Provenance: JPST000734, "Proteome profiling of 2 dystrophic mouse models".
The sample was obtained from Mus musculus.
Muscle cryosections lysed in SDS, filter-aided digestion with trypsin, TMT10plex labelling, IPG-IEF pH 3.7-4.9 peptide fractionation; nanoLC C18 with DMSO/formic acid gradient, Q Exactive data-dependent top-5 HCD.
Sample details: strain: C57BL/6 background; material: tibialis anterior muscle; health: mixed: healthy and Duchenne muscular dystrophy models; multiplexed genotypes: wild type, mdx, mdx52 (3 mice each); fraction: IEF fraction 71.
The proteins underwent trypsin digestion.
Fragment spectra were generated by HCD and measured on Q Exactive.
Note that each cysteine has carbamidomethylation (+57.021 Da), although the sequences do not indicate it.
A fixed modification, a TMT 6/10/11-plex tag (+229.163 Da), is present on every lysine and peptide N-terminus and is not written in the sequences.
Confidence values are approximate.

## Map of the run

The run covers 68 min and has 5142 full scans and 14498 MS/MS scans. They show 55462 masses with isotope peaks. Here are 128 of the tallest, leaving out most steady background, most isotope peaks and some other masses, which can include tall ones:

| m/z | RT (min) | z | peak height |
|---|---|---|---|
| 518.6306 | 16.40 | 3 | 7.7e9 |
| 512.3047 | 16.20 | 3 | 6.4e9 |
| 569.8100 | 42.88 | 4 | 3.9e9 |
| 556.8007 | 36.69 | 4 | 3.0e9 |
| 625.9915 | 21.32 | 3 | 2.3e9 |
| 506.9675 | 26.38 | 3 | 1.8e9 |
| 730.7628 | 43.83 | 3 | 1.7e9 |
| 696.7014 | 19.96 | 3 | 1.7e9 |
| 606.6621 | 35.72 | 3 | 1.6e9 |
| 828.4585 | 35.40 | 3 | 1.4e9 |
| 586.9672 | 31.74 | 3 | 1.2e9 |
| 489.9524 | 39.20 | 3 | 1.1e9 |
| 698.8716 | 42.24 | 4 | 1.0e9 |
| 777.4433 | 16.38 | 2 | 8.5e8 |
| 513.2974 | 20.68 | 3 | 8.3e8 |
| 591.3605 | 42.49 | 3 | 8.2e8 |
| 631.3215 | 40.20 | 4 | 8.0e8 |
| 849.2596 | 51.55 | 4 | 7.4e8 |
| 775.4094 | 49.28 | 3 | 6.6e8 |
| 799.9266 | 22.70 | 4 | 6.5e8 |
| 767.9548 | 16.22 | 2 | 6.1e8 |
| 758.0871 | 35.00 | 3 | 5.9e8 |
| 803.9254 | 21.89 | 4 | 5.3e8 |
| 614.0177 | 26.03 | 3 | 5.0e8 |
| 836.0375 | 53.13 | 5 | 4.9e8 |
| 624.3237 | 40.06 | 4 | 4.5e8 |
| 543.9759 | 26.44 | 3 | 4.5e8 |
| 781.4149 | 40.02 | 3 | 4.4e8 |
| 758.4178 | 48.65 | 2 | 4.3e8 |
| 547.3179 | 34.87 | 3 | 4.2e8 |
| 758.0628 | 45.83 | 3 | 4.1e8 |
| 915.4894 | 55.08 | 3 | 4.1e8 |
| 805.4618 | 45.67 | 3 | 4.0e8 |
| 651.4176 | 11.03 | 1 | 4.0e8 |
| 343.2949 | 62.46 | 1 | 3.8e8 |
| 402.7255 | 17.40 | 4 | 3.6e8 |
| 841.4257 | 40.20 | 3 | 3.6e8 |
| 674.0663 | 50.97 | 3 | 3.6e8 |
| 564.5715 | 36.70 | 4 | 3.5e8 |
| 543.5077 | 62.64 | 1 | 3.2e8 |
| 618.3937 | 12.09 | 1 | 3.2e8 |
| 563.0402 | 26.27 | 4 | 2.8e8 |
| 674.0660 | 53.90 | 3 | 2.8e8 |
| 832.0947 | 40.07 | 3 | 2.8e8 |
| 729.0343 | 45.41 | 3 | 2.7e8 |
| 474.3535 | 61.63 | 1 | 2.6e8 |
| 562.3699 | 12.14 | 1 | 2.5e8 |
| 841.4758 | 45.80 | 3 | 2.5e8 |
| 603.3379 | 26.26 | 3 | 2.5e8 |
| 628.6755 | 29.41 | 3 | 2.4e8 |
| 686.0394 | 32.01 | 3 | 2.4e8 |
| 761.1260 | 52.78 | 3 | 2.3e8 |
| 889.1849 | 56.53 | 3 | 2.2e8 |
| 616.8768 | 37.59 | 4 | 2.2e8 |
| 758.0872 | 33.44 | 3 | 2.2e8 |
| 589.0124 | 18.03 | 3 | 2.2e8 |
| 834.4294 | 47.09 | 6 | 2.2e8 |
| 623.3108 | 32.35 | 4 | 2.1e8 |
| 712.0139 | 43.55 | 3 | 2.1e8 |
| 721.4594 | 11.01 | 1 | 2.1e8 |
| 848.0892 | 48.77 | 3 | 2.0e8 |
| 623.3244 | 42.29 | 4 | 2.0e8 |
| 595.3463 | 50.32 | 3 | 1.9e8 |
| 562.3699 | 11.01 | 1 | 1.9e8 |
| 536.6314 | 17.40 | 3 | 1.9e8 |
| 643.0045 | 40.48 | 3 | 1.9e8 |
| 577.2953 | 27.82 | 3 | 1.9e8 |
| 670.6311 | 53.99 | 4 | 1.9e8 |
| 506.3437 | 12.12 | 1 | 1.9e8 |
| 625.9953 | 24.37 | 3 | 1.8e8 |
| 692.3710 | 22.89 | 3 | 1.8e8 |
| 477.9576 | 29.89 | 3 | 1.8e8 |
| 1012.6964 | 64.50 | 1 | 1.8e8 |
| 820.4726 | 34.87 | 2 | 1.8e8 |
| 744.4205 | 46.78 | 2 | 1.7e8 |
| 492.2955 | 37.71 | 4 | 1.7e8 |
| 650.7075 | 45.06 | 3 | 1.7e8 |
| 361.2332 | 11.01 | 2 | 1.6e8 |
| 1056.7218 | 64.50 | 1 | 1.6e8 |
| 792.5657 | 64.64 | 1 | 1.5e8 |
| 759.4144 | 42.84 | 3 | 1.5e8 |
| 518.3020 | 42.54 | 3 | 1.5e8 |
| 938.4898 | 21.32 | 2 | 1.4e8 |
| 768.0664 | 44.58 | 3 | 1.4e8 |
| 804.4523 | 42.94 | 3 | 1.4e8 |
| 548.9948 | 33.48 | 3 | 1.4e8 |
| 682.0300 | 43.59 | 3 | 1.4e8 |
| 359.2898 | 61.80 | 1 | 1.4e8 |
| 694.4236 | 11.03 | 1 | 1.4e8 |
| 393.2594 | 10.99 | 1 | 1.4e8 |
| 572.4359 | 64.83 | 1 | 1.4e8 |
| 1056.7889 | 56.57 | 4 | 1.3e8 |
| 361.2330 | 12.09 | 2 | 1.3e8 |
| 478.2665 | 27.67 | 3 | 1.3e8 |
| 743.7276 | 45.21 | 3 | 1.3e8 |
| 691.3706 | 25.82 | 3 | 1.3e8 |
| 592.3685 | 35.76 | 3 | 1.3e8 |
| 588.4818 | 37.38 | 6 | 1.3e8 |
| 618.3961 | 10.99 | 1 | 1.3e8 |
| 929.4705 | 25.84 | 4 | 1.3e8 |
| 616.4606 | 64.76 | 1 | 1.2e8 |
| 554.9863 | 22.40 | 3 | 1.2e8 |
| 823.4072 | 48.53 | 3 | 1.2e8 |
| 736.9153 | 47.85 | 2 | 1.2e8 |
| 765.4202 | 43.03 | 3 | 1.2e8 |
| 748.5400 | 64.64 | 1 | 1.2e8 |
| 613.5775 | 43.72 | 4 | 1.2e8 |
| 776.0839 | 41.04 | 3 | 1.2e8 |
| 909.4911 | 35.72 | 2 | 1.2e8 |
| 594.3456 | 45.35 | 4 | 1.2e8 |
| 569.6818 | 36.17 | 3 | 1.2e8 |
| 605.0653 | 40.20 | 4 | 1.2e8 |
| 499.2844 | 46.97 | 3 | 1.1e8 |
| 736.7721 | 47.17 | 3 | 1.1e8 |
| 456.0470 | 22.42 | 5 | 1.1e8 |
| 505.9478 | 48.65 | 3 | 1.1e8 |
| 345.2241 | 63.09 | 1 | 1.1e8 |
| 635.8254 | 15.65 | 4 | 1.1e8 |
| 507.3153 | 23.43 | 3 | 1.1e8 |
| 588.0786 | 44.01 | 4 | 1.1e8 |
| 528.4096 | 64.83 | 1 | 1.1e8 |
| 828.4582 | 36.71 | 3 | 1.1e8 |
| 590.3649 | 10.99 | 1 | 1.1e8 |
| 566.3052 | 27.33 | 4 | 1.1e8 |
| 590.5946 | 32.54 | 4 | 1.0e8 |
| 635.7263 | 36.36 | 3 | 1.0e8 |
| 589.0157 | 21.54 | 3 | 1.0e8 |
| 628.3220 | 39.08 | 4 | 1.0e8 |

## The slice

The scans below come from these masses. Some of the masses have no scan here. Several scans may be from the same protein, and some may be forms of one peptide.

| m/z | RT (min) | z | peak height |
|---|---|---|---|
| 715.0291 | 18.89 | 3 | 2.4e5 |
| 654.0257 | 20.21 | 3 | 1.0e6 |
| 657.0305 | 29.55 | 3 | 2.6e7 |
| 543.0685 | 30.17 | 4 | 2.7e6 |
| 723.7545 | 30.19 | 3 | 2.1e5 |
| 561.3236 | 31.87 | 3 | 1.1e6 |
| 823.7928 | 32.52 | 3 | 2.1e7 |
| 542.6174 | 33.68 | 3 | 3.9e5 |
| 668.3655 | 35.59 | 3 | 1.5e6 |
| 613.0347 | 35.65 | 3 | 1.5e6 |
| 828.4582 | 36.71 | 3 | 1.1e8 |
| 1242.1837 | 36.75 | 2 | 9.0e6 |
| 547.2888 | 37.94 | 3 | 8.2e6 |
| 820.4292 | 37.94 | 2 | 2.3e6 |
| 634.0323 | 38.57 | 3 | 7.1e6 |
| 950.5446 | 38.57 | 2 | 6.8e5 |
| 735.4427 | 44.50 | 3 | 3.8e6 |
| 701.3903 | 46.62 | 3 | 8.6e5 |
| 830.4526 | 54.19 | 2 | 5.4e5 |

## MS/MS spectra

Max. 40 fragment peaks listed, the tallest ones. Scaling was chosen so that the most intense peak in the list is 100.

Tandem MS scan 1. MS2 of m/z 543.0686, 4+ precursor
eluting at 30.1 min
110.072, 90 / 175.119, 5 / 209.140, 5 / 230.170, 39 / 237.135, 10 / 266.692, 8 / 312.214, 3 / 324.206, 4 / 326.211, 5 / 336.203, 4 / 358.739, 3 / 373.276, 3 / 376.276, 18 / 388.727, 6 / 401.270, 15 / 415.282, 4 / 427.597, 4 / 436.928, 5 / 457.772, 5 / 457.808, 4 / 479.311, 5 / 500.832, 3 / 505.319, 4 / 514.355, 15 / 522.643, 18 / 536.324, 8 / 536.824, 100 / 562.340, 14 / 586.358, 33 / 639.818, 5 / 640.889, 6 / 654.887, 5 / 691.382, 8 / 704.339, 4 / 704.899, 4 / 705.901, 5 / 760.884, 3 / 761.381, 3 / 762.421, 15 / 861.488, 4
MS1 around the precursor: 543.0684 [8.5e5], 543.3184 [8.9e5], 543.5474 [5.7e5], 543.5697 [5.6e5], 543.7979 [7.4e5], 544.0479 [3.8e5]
Ions assigned:
  376.276 y1 +K
  505.319 y2 +E
  562.340 y3 +G
  691.382 y4 +E
  762.421 y5 +A
  861.488 y6 +V
  358.739 b2++ +EK
  415.282 b3++ +L
  479.311 b4++ +Q
  536.824 b5++ +D
  586.358 b6++ +V
  654.887 b7++ +H
  436.928 b7+++
  209.140 int VH-CO
  237.135 int VH
  336.203 int VHV
  110.072 imm H
  230.170 cleaved tag
Interpretation: EKLQDVHVAEGEK
Estimated probability: 99%
Not ruled out: none close
Protein: Myosin light chain kinase, smooth muscle (Mylk, Q6PDN3)

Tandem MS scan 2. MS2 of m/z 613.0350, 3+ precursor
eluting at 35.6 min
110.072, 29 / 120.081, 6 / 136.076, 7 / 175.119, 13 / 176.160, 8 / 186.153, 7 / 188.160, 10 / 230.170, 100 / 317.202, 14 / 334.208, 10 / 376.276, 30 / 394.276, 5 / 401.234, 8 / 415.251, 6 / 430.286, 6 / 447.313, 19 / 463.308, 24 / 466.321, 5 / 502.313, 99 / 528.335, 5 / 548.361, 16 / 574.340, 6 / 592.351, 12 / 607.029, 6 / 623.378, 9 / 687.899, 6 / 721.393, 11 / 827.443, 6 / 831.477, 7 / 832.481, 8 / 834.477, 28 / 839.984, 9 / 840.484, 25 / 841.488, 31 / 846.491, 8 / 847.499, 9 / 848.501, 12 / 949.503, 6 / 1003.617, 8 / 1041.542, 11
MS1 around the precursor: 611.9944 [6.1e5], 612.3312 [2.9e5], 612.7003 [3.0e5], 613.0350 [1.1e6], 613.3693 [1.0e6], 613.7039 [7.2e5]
Ions assigned:
  376.276 y1 +K
  463.308 y2 +S
  592.351 y3 +E
  721.393 y4 +E
  834.477 y5 +I
  949.503 y6 +D
  317.202 b1 +S
  430.286 b2 +L
  394.276 b3++ +K
  1003.617 b5 +TD
  502.313 b5++
  623.378 b7++ +IE
  687.899 b8++ +E
  574.340 y3-H2O
  607.029 precursor-H2O+++
  230.170 cleaved tag
Interpretation: SLKTDIEESK
Estimated probability: 99%
Not ruled out: none close
Protein: Homer protein homolog 2 (Homer2, Q9QWW1)

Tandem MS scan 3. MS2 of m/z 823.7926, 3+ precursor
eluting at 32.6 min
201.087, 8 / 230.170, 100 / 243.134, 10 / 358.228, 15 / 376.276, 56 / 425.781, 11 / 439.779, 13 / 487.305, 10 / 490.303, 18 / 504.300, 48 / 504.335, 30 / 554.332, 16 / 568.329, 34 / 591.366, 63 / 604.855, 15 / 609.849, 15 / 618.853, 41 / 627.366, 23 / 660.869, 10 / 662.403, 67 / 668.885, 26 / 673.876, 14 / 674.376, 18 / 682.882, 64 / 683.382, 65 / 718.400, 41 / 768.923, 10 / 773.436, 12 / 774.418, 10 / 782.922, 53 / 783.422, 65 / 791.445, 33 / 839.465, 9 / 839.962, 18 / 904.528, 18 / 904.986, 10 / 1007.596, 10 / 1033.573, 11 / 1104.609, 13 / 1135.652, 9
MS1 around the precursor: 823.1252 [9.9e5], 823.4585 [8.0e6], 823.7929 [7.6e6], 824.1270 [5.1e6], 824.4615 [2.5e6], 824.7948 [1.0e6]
Ions assigned:
  376.276 y1 +K
  504.335 y2 +Q
  591.366 y3 +S
  662.403 y4 +A
  791.445 y5 +E
  904.528 y6 +L
  1033.573 y7 +E
  1104.609 y8 +A
  358.228 b1 +Q
  439.779 b3++ +KY
  1007.596 b4 +E
  504.300 b4++
  839.962 b10++
  487.305 y2-NH3
  773.436 y5-H2O
  774.418 y5-NH3
  201.087 int AE
  243.134 int EL
  230.170 cleaved tag
Interpretation: QKYEETQAELEASQK
Estimated probability: 90%
Not ruled out: none close
Protein: Myosin-4 (Myh4, Q5SX39)

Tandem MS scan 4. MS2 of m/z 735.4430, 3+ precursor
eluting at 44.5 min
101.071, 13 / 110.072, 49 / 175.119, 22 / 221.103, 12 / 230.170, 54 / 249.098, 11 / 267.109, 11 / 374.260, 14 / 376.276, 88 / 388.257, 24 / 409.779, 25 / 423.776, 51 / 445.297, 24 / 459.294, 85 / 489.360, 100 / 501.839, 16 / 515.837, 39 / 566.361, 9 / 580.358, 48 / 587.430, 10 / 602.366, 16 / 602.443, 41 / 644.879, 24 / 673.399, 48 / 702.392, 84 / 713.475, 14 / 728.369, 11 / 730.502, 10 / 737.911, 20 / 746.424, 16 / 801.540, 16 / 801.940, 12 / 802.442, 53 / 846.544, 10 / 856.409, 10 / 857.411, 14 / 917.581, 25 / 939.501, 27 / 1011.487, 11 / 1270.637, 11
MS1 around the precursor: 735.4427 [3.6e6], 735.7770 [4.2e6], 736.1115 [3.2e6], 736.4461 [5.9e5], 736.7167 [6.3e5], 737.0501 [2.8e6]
Ions assigned:
  376.276 y1 +K
  489.360 y2 +L
  602.443 y3 +I
  730.502 y4 +Q
  801.540 y5 +A
  587.430 b1 +K
  388.257 b3++ +ST
  846.544 b4 +A
  423.776 b4++
  917.581 b5 +A
  459.294 b5++
  515.837 b6++ +L
  580.358 b7++ +E
  644.879 b8++ +E
  702.392 b9++ +D
  737.911 b10++ +A
  801.940 b11++ +Q
  713.475 y4-NH3
  101.071 imm Q
  230.170 cleaved tag
Interpretation: KSTAALEEDAQILK
Estimated probability: 99%
Not ruled out: none close
Protein: Rho guanine nucleotide exchange factor 6 (Arhgef6, Q8K4I3) (or a close relative)

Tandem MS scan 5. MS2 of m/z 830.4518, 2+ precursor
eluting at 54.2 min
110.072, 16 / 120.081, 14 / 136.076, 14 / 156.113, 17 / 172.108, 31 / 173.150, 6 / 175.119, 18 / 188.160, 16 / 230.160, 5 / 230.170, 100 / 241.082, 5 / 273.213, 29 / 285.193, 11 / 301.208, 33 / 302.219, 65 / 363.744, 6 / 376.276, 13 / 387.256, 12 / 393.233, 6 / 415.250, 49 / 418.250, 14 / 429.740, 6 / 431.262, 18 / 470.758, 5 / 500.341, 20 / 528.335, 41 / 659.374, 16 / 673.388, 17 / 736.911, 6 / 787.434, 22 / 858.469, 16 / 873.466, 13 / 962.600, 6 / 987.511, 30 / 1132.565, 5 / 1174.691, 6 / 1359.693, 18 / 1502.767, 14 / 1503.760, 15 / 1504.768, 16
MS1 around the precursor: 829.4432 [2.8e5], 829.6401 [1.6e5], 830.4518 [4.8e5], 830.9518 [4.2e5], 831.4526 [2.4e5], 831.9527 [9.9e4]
Ions assigned:
  175.119 y1 +R
  431.262 y3 +E(+14.02)L
  673.388 y5 +IE
  873.466 y7 +AE
  1132.565 y9 +MQ
  1359.693 y11 +NL
  301.208 b1 +A
  415.250 b2 +N
  528.335 b3 +L
  659.374 b4 +M
  787.434 b5 +Q
  858.469 b6 +A
  987.511 b7 +E
  273.213 a1
  387.256 a2
  500.341 a3
  230.170 cleaved tag
Interpretation: ANLMQAEIEE(+14.02)LR
Estimated probability: 60%
Not ruled out: ANLMQAEIEELR(+14.02), probability 20%
Protein: Myosin-4 (Myh4, Q5SX39), if the peptide is right

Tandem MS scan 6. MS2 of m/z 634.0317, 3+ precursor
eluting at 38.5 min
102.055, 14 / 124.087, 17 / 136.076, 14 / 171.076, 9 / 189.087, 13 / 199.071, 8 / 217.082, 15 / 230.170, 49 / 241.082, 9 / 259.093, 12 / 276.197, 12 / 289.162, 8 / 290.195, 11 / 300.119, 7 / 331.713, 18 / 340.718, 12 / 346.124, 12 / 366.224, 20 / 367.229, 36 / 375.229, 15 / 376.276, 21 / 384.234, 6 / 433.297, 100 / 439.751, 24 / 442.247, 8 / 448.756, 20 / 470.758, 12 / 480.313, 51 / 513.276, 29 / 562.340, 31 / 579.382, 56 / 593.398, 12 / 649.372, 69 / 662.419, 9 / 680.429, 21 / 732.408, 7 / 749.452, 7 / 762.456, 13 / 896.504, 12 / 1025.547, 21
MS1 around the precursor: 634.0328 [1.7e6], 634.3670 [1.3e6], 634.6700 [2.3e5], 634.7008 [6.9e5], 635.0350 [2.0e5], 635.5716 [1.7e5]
Ions assigned:
  376.276 y1 +K
  433.297 y2 +G
  562.340 y3 +E
  649.372 y4 +S
  762.456 y5 +I
  367.229 b1 +H
  480.313 b2 +L
  579.382 b3 +V
  290.195 b3++
  680.429 b4 +T
  340.718 b4++
  384.234 b5++ +S
  896.504 b6 +E
  448.756 b6++
  1025.547 b7 +E
  513.276 b7++
  662.419 b4-H2O
  331.713 b4-H2O++
  749.452 b5-H2O
  375.229 b5-H2O++
  439.751 b6-H2O++
  171.076 int TS-H2O
  189.087 int TS
  199.071 int SE-H2O
  217.082 int SE
  241.082 int EE-H2O
  259.093 int EE
  346.124 int SEE
  102.055 imm E
  230.170 cleaved tag
Interpretation: HLVTSEELISEGK
Estimated probability: 99%
Not ruled out: none close
Protein: ADP-sugar pyrophosphatase (Nudt5, Q9JKX6)

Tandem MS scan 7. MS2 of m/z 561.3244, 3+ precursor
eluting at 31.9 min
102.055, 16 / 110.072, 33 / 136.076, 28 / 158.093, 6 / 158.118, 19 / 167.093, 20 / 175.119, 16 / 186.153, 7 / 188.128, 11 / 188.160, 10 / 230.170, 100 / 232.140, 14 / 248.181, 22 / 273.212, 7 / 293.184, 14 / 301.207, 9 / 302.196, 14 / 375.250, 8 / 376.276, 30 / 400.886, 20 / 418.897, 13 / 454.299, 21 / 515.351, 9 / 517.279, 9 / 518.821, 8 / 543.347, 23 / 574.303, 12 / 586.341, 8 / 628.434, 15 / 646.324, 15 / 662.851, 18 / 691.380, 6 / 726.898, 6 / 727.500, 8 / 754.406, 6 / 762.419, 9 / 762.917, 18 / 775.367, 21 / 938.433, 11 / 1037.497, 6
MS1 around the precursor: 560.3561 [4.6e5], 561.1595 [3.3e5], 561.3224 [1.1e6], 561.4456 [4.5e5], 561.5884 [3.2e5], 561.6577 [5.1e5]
Ions assigned:
  376.276 y1 +K
  454.299 y5++
  518.821 y6++ +E
  691.380 y9++ +SEE
  301.207 b1 +A
  517.279 b3 +SE
  646.324 b4 +E
  775.367 b5 +E
  938.433 b6 +Y
  1037.497 b7 +V
  515.351 y2-NH3
  628.434 y3-NH3
  727.500 y4-NH3
  273.212 a1
  102.055 imm E
  136.076 imm Y
  230.170 cleaved tag
Interpretation: ASEEEYVIRK
Estimated probability: 99%
Not ruled out: none close
Protein: Rho guanine nucleotide exchange factor 6 (Arhgef6, Q8K4I3)

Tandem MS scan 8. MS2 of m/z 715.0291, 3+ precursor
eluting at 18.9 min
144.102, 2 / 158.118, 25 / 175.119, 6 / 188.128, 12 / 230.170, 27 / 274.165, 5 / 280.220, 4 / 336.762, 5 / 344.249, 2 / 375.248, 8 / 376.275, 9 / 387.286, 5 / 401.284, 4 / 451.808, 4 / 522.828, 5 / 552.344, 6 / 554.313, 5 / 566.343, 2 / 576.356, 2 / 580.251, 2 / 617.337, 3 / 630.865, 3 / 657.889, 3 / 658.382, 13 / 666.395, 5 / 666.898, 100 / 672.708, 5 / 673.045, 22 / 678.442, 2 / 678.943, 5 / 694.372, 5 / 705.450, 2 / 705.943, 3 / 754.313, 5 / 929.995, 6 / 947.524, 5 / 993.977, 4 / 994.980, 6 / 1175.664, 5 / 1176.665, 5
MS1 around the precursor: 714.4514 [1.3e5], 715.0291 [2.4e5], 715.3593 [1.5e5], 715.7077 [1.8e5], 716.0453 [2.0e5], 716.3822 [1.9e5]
Ions assigned:
  175.119 y1 +R
  580.251 y5
  754.313 y7 +SS
  401.284 b3++ +KLT
  522.828 b5++ +EN
  566.343 b6++ +S
  630.865 b7++ +E
  230.170 cleaved tag
Interpretation: KLTENSEESSASCSR
Estimated probability: 90%
Not ruled out: none close
Protein: CWF19-like protein 2 (Cwf19l2, Q8BG79)

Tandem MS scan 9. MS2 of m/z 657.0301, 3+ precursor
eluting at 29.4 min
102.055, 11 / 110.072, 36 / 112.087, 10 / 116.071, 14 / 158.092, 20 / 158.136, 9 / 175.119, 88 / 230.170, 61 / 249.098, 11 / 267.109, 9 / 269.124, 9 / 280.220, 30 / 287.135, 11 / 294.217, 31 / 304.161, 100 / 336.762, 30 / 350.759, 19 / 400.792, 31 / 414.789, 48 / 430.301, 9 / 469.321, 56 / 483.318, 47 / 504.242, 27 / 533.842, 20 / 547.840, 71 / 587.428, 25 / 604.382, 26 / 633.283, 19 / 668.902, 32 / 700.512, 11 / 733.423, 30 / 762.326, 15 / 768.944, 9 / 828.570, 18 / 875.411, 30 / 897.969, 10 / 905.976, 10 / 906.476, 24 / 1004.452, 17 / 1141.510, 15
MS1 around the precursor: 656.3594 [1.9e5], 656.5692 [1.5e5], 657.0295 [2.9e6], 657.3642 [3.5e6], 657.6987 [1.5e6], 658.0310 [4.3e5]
Ions assigned:
  175.119 y1 +R
  304.161 y2 +E
  504.242 y4 +AE
  633.283 y5 +E
  762.326 y6 +E
  875.411 y7 +L
  1004.452 y8 +E
  1141.510 y9 +H
  587.428 b1 +K
  294.217 b1++
  700.512 b2 +I
  350.759 b2++
  828.570 b3 +Q
  414.789 b3++
  483.318 b4++ +H
  547.840 b5++ +E
  604.382 b6++ +L
  668.902 b7++ +E
  733.423 b8++ +E
  768.944 b9++ +A
  158.092 y1-NH3
  287.135 y2-NH3
  249.098 int HE-H2O
  267.109 int HE
  102.055 imm E
  110.072 imm H
  112.087 imm R-NH3
  230.170 cleaved tag
Interpretation: KIQHELEEAEER
Estimated probability: 50%
Not ruled out: KLQHELEEAEER, probability 50%
Protein: Myosin-4 (Myh4, Q5SX39) (or a close relative)

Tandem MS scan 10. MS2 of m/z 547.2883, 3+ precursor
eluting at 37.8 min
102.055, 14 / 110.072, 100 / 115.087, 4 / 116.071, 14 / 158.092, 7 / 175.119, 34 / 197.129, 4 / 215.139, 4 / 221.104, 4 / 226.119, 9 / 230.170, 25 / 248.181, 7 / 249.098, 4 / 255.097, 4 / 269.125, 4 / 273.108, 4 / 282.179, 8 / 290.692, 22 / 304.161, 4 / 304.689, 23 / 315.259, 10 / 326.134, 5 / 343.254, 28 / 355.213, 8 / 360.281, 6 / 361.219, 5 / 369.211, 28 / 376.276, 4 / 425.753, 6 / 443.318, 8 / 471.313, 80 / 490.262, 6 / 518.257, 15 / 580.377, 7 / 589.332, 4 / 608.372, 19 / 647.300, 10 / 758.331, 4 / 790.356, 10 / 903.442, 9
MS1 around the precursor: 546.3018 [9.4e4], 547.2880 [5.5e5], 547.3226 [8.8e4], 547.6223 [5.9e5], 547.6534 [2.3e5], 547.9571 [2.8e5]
Ions assigned:
  175.119 y1 +R
  304.161 y2 +E
  518.257 y4 +AE(+14.02)
  647.300 y5 +E
  790.356 y6 +E(+14.02)
  903.442 y7 +L
  343.254 b1 +I
  471.313 b2 +Q
  608.372 b3 +H
  304.689 b3++
  369.211 b4++ +E
  425.753 b5++ +L
  158.092 y1-NH3
  315.259 a1
  443.318 a2
  580.377 a3
  255.097 int E(+14.02)E-H2O
  273.108 int E(+14.02)E
  102.055 imm E
  110.072 imm H
  230.170 cleaved tag
Interpretation: IQHELE(+14.02)EAE(+14.02)ER
Estimated probability: 45%
Not ruled out: LQHELE(+14.02)EAE(+14.02)ER, probability 40%
Protein: Myosin-4 (Myh4, Q5SX39) (or a close relative)

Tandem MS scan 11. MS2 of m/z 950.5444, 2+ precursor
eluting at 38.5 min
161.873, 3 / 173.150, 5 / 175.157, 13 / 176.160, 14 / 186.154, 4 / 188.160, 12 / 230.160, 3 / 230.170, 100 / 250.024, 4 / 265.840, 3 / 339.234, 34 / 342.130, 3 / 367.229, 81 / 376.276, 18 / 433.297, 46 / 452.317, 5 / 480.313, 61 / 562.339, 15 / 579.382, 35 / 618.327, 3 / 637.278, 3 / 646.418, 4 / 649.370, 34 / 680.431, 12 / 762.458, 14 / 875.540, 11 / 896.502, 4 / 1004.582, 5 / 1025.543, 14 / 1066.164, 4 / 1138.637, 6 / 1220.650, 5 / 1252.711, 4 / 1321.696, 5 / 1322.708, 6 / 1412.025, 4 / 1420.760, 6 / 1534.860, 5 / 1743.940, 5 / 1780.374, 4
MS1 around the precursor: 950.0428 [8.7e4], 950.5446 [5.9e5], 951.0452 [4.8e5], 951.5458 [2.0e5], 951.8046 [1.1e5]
The same neutral mass as scan 6, in a different charge state and at about the same time. The peaks in common include scan 6's b4, b6, b7, y1, y2, y3, y4 and y5.
Ions assigned:
  376.276 y1 +K
  433.297 y2 +G
  562.339 y3 +E
  649.370 y4 +S
  762.458 y5 +I
  875.540 y6 +L
  1004.582 y7 +E
  1220.650 y9 +SE
  1321.696 y10 +T
  1420.760 y11 +V
  367.229 b1 +H
  480.313 b2 +L
  579.382 b3 +V
  680.431 b4 +T
  896.502 b6 +SE
  1025.543 b7 +E
  1138.637 b8 +L
  339.234 a1
  452.317 a2
  230.170 cleaved tag
  1322.708 y10 isotope
Interpretation: HLVTSEELISEGK
Estimated probability: 99%
Not ruled out: none close
Protein: ADP-sugar pyrophosphatase (Nudt5, Q9JKX6)

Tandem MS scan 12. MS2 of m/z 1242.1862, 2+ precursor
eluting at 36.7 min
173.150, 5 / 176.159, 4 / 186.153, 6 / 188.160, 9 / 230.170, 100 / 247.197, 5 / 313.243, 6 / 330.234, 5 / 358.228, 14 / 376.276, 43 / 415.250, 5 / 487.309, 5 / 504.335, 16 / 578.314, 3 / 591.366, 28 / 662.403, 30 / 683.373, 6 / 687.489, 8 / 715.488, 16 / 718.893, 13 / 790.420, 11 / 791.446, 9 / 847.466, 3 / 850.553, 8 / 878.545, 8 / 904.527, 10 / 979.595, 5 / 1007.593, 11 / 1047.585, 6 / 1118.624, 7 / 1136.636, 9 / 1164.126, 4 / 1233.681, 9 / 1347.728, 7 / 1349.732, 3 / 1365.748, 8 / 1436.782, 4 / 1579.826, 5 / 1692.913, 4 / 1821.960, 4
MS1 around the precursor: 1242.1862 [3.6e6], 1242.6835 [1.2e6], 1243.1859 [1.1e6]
Relative to scan 3, the neutral mass is about 14.00 Da heavier. Shared peaks include that scan's b1, b4, y1, y2, y3, y4, y5 and y6. Moved by the same mass: scan 3's y7 to 1047.585, y8 to 1118.624.
Ions assigned:
  376.276 y1 +K
  504.335 y2 +Q
  591.366 y3 +S
  662.403 y4 +A
  791.446 y5 +E
  904.527 y6 +L
  1047.585 y7 +E(+14.02)
  1118.624 y8 +A
  1347.728 y10 +TQ
  358.228 b1 +Q
  715.488 b2 +K
  878.545 b3 +Y
  1007.593 b4 +E
  1136.636 b5 +E
  1365.748 b7 +TQ
  683.373 b7++
  1436.782 b8 +A
  718.893 b8++
  1579.826 b9 +E(+14.02)
  790.420 b9++
  1692.913 b10 +L
  1821.960 b11 +E
  487.309 y2-NH3
  330.234 a1
  687.489 a2
  850.553 a3
  979.595 a4
  1233.681 precursor-NH3++
  230.170 cleaved tag
Interpretation: QKYEETQAE(+14.02)LEASQK
Estimated probability: 90%
Not ruled out: none close
Protein: Myosin-4 (Myh4, Q5SX39)

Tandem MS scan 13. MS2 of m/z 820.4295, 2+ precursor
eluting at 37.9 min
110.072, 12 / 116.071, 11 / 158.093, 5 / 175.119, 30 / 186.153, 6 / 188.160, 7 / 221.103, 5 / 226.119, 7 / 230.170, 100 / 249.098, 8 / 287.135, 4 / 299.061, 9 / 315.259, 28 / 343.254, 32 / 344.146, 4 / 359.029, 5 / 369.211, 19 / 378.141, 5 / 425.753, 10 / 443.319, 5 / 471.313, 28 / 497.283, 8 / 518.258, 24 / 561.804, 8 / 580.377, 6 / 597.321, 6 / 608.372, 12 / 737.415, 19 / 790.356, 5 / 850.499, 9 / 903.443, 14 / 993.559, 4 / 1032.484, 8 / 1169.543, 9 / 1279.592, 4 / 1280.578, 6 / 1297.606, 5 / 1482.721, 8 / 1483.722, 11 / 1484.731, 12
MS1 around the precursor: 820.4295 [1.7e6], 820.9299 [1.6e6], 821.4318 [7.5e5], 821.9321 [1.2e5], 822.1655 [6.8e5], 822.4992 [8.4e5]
Ions assigned:
  175.119 y1 +R
  518.258 y4 +AE(+14.02)E
  790.356 y6 +E(+14.02)E
  903.443 y7 +L
  1032.484 y8 +E
  1169.543 y9 +H
  1297.606 y10 +Q
  343.254 b1 +I
  471.313 b2 +Q
  608.372 b3 +H
  737.415 b4 +E
  850.499 b5 +L
  425.753 b5++
  993.559 b6 +E(+14.02)
  497.283 b6++
  561.804 b7++ +E
  597.321 b8++ +A
  158.093 y1-NH3
  287.135 y2-NH3
  1279.592 y10-H2O
  1280.578 y10-NH3
  315.259 a1
  443.319 a2
  580.377 a3
  344.146 int E(+14.02)EA
  110.072 imm H
  230.170 cleaved tag
Interpretation: IQHELE(+14.02)EAE(+14.02)ER
Estimated probability: 40%
Not ruled out: LQHELE(+14.02)EAE(+14.02)ER, probability 40%; IQHELE(+14.02)EAEE(+14.02)R, probability 5%
Protein: Myosin-4 (Myh4, Q5SX39) (or a close relative)

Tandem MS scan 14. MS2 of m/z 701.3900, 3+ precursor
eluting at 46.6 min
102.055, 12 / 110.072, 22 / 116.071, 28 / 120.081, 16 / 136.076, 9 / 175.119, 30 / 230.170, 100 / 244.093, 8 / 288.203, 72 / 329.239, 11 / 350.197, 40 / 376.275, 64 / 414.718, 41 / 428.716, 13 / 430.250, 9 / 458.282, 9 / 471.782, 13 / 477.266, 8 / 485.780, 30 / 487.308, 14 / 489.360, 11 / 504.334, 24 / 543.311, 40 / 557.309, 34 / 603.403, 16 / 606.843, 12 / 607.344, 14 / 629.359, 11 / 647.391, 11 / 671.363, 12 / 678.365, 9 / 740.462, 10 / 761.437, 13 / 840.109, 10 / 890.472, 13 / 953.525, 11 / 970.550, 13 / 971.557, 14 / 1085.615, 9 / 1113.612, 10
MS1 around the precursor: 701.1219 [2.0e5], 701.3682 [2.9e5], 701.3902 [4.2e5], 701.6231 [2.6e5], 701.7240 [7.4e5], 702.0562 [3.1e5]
Ions assigned:
  376.275 y1 +K
  504.334 y2 +Q
  647.391 y3 +E(+14.02)
  761.437 y4 +N
  890.472 y5 +E
  329.239 b1 +V
  970.550 b6
  485.780 b6++
  1113.612 b7 +E(+14.02)
  557.309 b7++
  606.843 b8++ +V
  671.363 b9++ +E
  487.308 y2-NH3
  953.525 b6-NH3
  477.266 b6-NH3++
  1085.615 a7
  102.055 imm E
  230.170 cleaved tag
  607.344 b8++ isotope
  971.557 b6 isotope
Interpretation: VRELENE(+14.02)VENE(+14.02)QK
Estimated probability: 90%
Not ruled out: none close
Protein: Myosin-4 (Myh4, Q5SX39)

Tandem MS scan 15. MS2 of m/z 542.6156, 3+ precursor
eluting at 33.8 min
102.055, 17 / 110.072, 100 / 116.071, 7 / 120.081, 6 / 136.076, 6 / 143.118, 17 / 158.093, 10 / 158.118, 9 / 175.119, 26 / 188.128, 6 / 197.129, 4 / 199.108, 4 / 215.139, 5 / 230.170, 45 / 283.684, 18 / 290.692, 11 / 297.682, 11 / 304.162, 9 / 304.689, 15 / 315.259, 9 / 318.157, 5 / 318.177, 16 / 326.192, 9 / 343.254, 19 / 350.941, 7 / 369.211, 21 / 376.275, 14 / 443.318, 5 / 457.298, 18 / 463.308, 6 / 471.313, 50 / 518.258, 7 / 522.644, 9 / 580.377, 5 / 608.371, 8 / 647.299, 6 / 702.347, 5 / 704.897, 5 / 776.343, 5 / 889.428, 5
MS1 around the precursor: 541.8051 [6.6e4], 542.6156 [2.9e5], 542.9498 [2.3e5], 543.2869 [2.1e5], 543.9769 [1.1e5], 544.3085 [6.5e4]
Ions assigned:
  175.119 y1 +R
  318.177 y2 +E(+14.02)
  518.258 y4 +AE
  647.299 y5 +E
  776.343 y6 +E
  889.428 y7 +L
  343.254 b1 +I
  471.313 b2 +Q
  608.371 b3 +H
  304.689 b3++
  369.211 b4++ +E
  158.093 y1-NH3
  315.259 a1
  443.318 a2
  580.377 a3
  102.055 imm E
  110.072 imm H
  230.170 cleaved tag
Interpretation: IQHELEEAEE(+14.02)R
Estimated probability: 35%
Not ruled out: LQHELEEAEE(+14.02)R, probability 35%; IQHELEEAE(+14.02)ER, probability 20%
Protein: Myosin-4 (Myh4, Q5SX39) (or a close relative)

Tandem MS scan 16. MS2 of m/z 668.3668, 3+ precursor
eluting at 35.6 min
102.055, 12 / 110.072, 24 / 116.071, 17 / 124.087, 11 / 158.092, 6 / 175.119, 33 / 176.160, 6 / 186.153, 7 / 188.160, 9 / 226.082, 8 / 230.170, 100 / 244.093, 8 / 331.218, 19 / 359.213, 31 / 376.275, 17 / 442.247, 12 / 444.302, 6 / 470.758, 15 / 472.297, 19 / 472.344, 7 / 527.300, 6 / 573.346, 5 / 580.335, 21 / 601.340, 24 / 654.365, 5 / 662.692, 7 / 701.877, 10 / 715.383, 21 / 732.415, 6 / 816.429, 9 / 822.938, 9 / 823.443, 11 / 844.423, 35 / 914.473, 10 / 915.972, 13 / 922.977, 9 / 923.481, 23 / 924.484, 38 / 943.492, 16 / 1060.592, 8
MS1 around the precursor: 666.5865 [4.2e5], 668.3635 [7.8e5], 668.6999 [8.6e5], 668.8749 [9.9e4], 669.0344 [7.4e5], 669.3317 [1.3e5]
Ions assigned:
  175.119 y1 +R
  1060.592 y6
  580.335 y7++ +V
  701.877 y9++ +NE
  822.938 y11++ +LE
  359.213 b1 +E
  472.297 b2 +L
  601.340 b3 +E
  715.383 b4 +N
  844.423 b5 +E
  943.492 b6 +V
  158.092 y1-NH3
  331.218 a1
  444.302 a2
  573.346 a3
  816.429 a5
  662.692 precursor-NH3+++
  226.082 int EN-H2O
  244.093 int EN
  102.055 imm E
  230.170 cleaved tag
  823.443 y11++ isotope
Interpretation: ELENEVE(+14.02)NE(+14.02)QKR
Estimated probability: 85%
Not ruled out: none close
Protein: Myosin-4 (Myh4, Q5SX39)

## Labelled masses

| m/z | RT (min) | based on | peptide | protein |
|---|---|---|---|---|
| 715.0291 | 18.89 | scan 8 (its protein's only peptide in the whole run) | KLTENSEESSASCSR | Cwf19l2 (rests on one peptide) |
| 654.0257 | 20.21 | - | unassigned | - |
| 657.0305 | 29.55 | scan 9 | KIQHELEEAEER (I or L uncertain) | Myh4 (or a close relative) |
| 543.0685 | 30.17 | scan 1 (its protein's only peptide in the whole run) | EKLQDVHVAEGEK | Mylk (rests on one peptide) |
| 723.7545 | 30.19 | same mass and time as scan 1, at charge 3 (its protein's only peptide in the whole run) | EKLQDVHVAEGEK | Mylk (rests on one peptide) |
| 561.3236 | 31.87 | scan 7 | ASEEEYVIRK | Arhgef6 |
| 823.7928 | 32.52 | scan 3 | QKYEETQAELEASQK | Myh4 |
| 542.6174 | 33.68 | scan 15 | IQHELEEAEE(+14.02)R (site uncertain) | Myh4 (or a close relative) |
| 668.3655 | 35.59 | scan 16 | ELENEVE(+14.02)NE(+14.02)QKR | Myh4 |
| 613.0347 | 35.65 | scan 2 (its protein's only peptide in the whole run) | SLKTDIEESK | Homer2 (rests on one peptide) |
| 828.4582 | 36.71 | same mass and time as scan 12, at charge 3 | QKYEETQAE(+14.02)LEASQK | Myh4 |
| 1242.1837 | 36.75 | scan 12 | QKYEETQAE(+14.02)LEASQK | Myh4 |
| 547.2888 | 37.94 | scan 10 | IQHELE(+14.02)EAE(+14.02)ER (I or L uncertain) | Myh4 (or a close relative) |
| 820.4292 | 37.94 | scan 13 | IQHELE(+14.02)EAE(+14.02)ER (site uncertain) | Myh4 (or a close relative) |
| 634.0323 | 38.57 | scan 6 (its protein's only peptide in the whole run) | HLVTSEELISEGK | Nudt5 (rests on one peptide) |
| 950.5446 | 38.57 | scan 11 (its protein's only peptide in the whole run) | HLVTSEELISEGK | Nudt5 (rests on one peptide) |
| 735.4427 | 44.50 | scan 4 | KSTAALEEDAQILK | Arhgef6 (or a close relative) |
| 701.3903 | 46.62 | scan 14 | VRELENE(+14.02)VENE(+14.02)QK | Myh4 |
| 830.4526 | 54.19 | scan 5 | ANLMQAEIEE(+14.02)LR (uncertain) | Myh4, if the peptide is right |

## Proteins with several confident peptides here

- Scans 3, 9, 10, 12, 13, 14, 15 and 16: 5 peptides of Myosin-4 (Myh4, Q5SX39). These scans cover residues 1462-1476, 1823-1836 and 1902-1913 of its 1939 residues. 2 of the peptides could also come from a close relative. Scan 5 may belong here too.
- Scans 4 and 7: 2 peptides of Rho guanine nucleotide exchange factor 6 (Arhgef6, Q8K4I3). These scans cover residues 638-660 of its 771 residues. 1 of the peptides could also come from a close relative.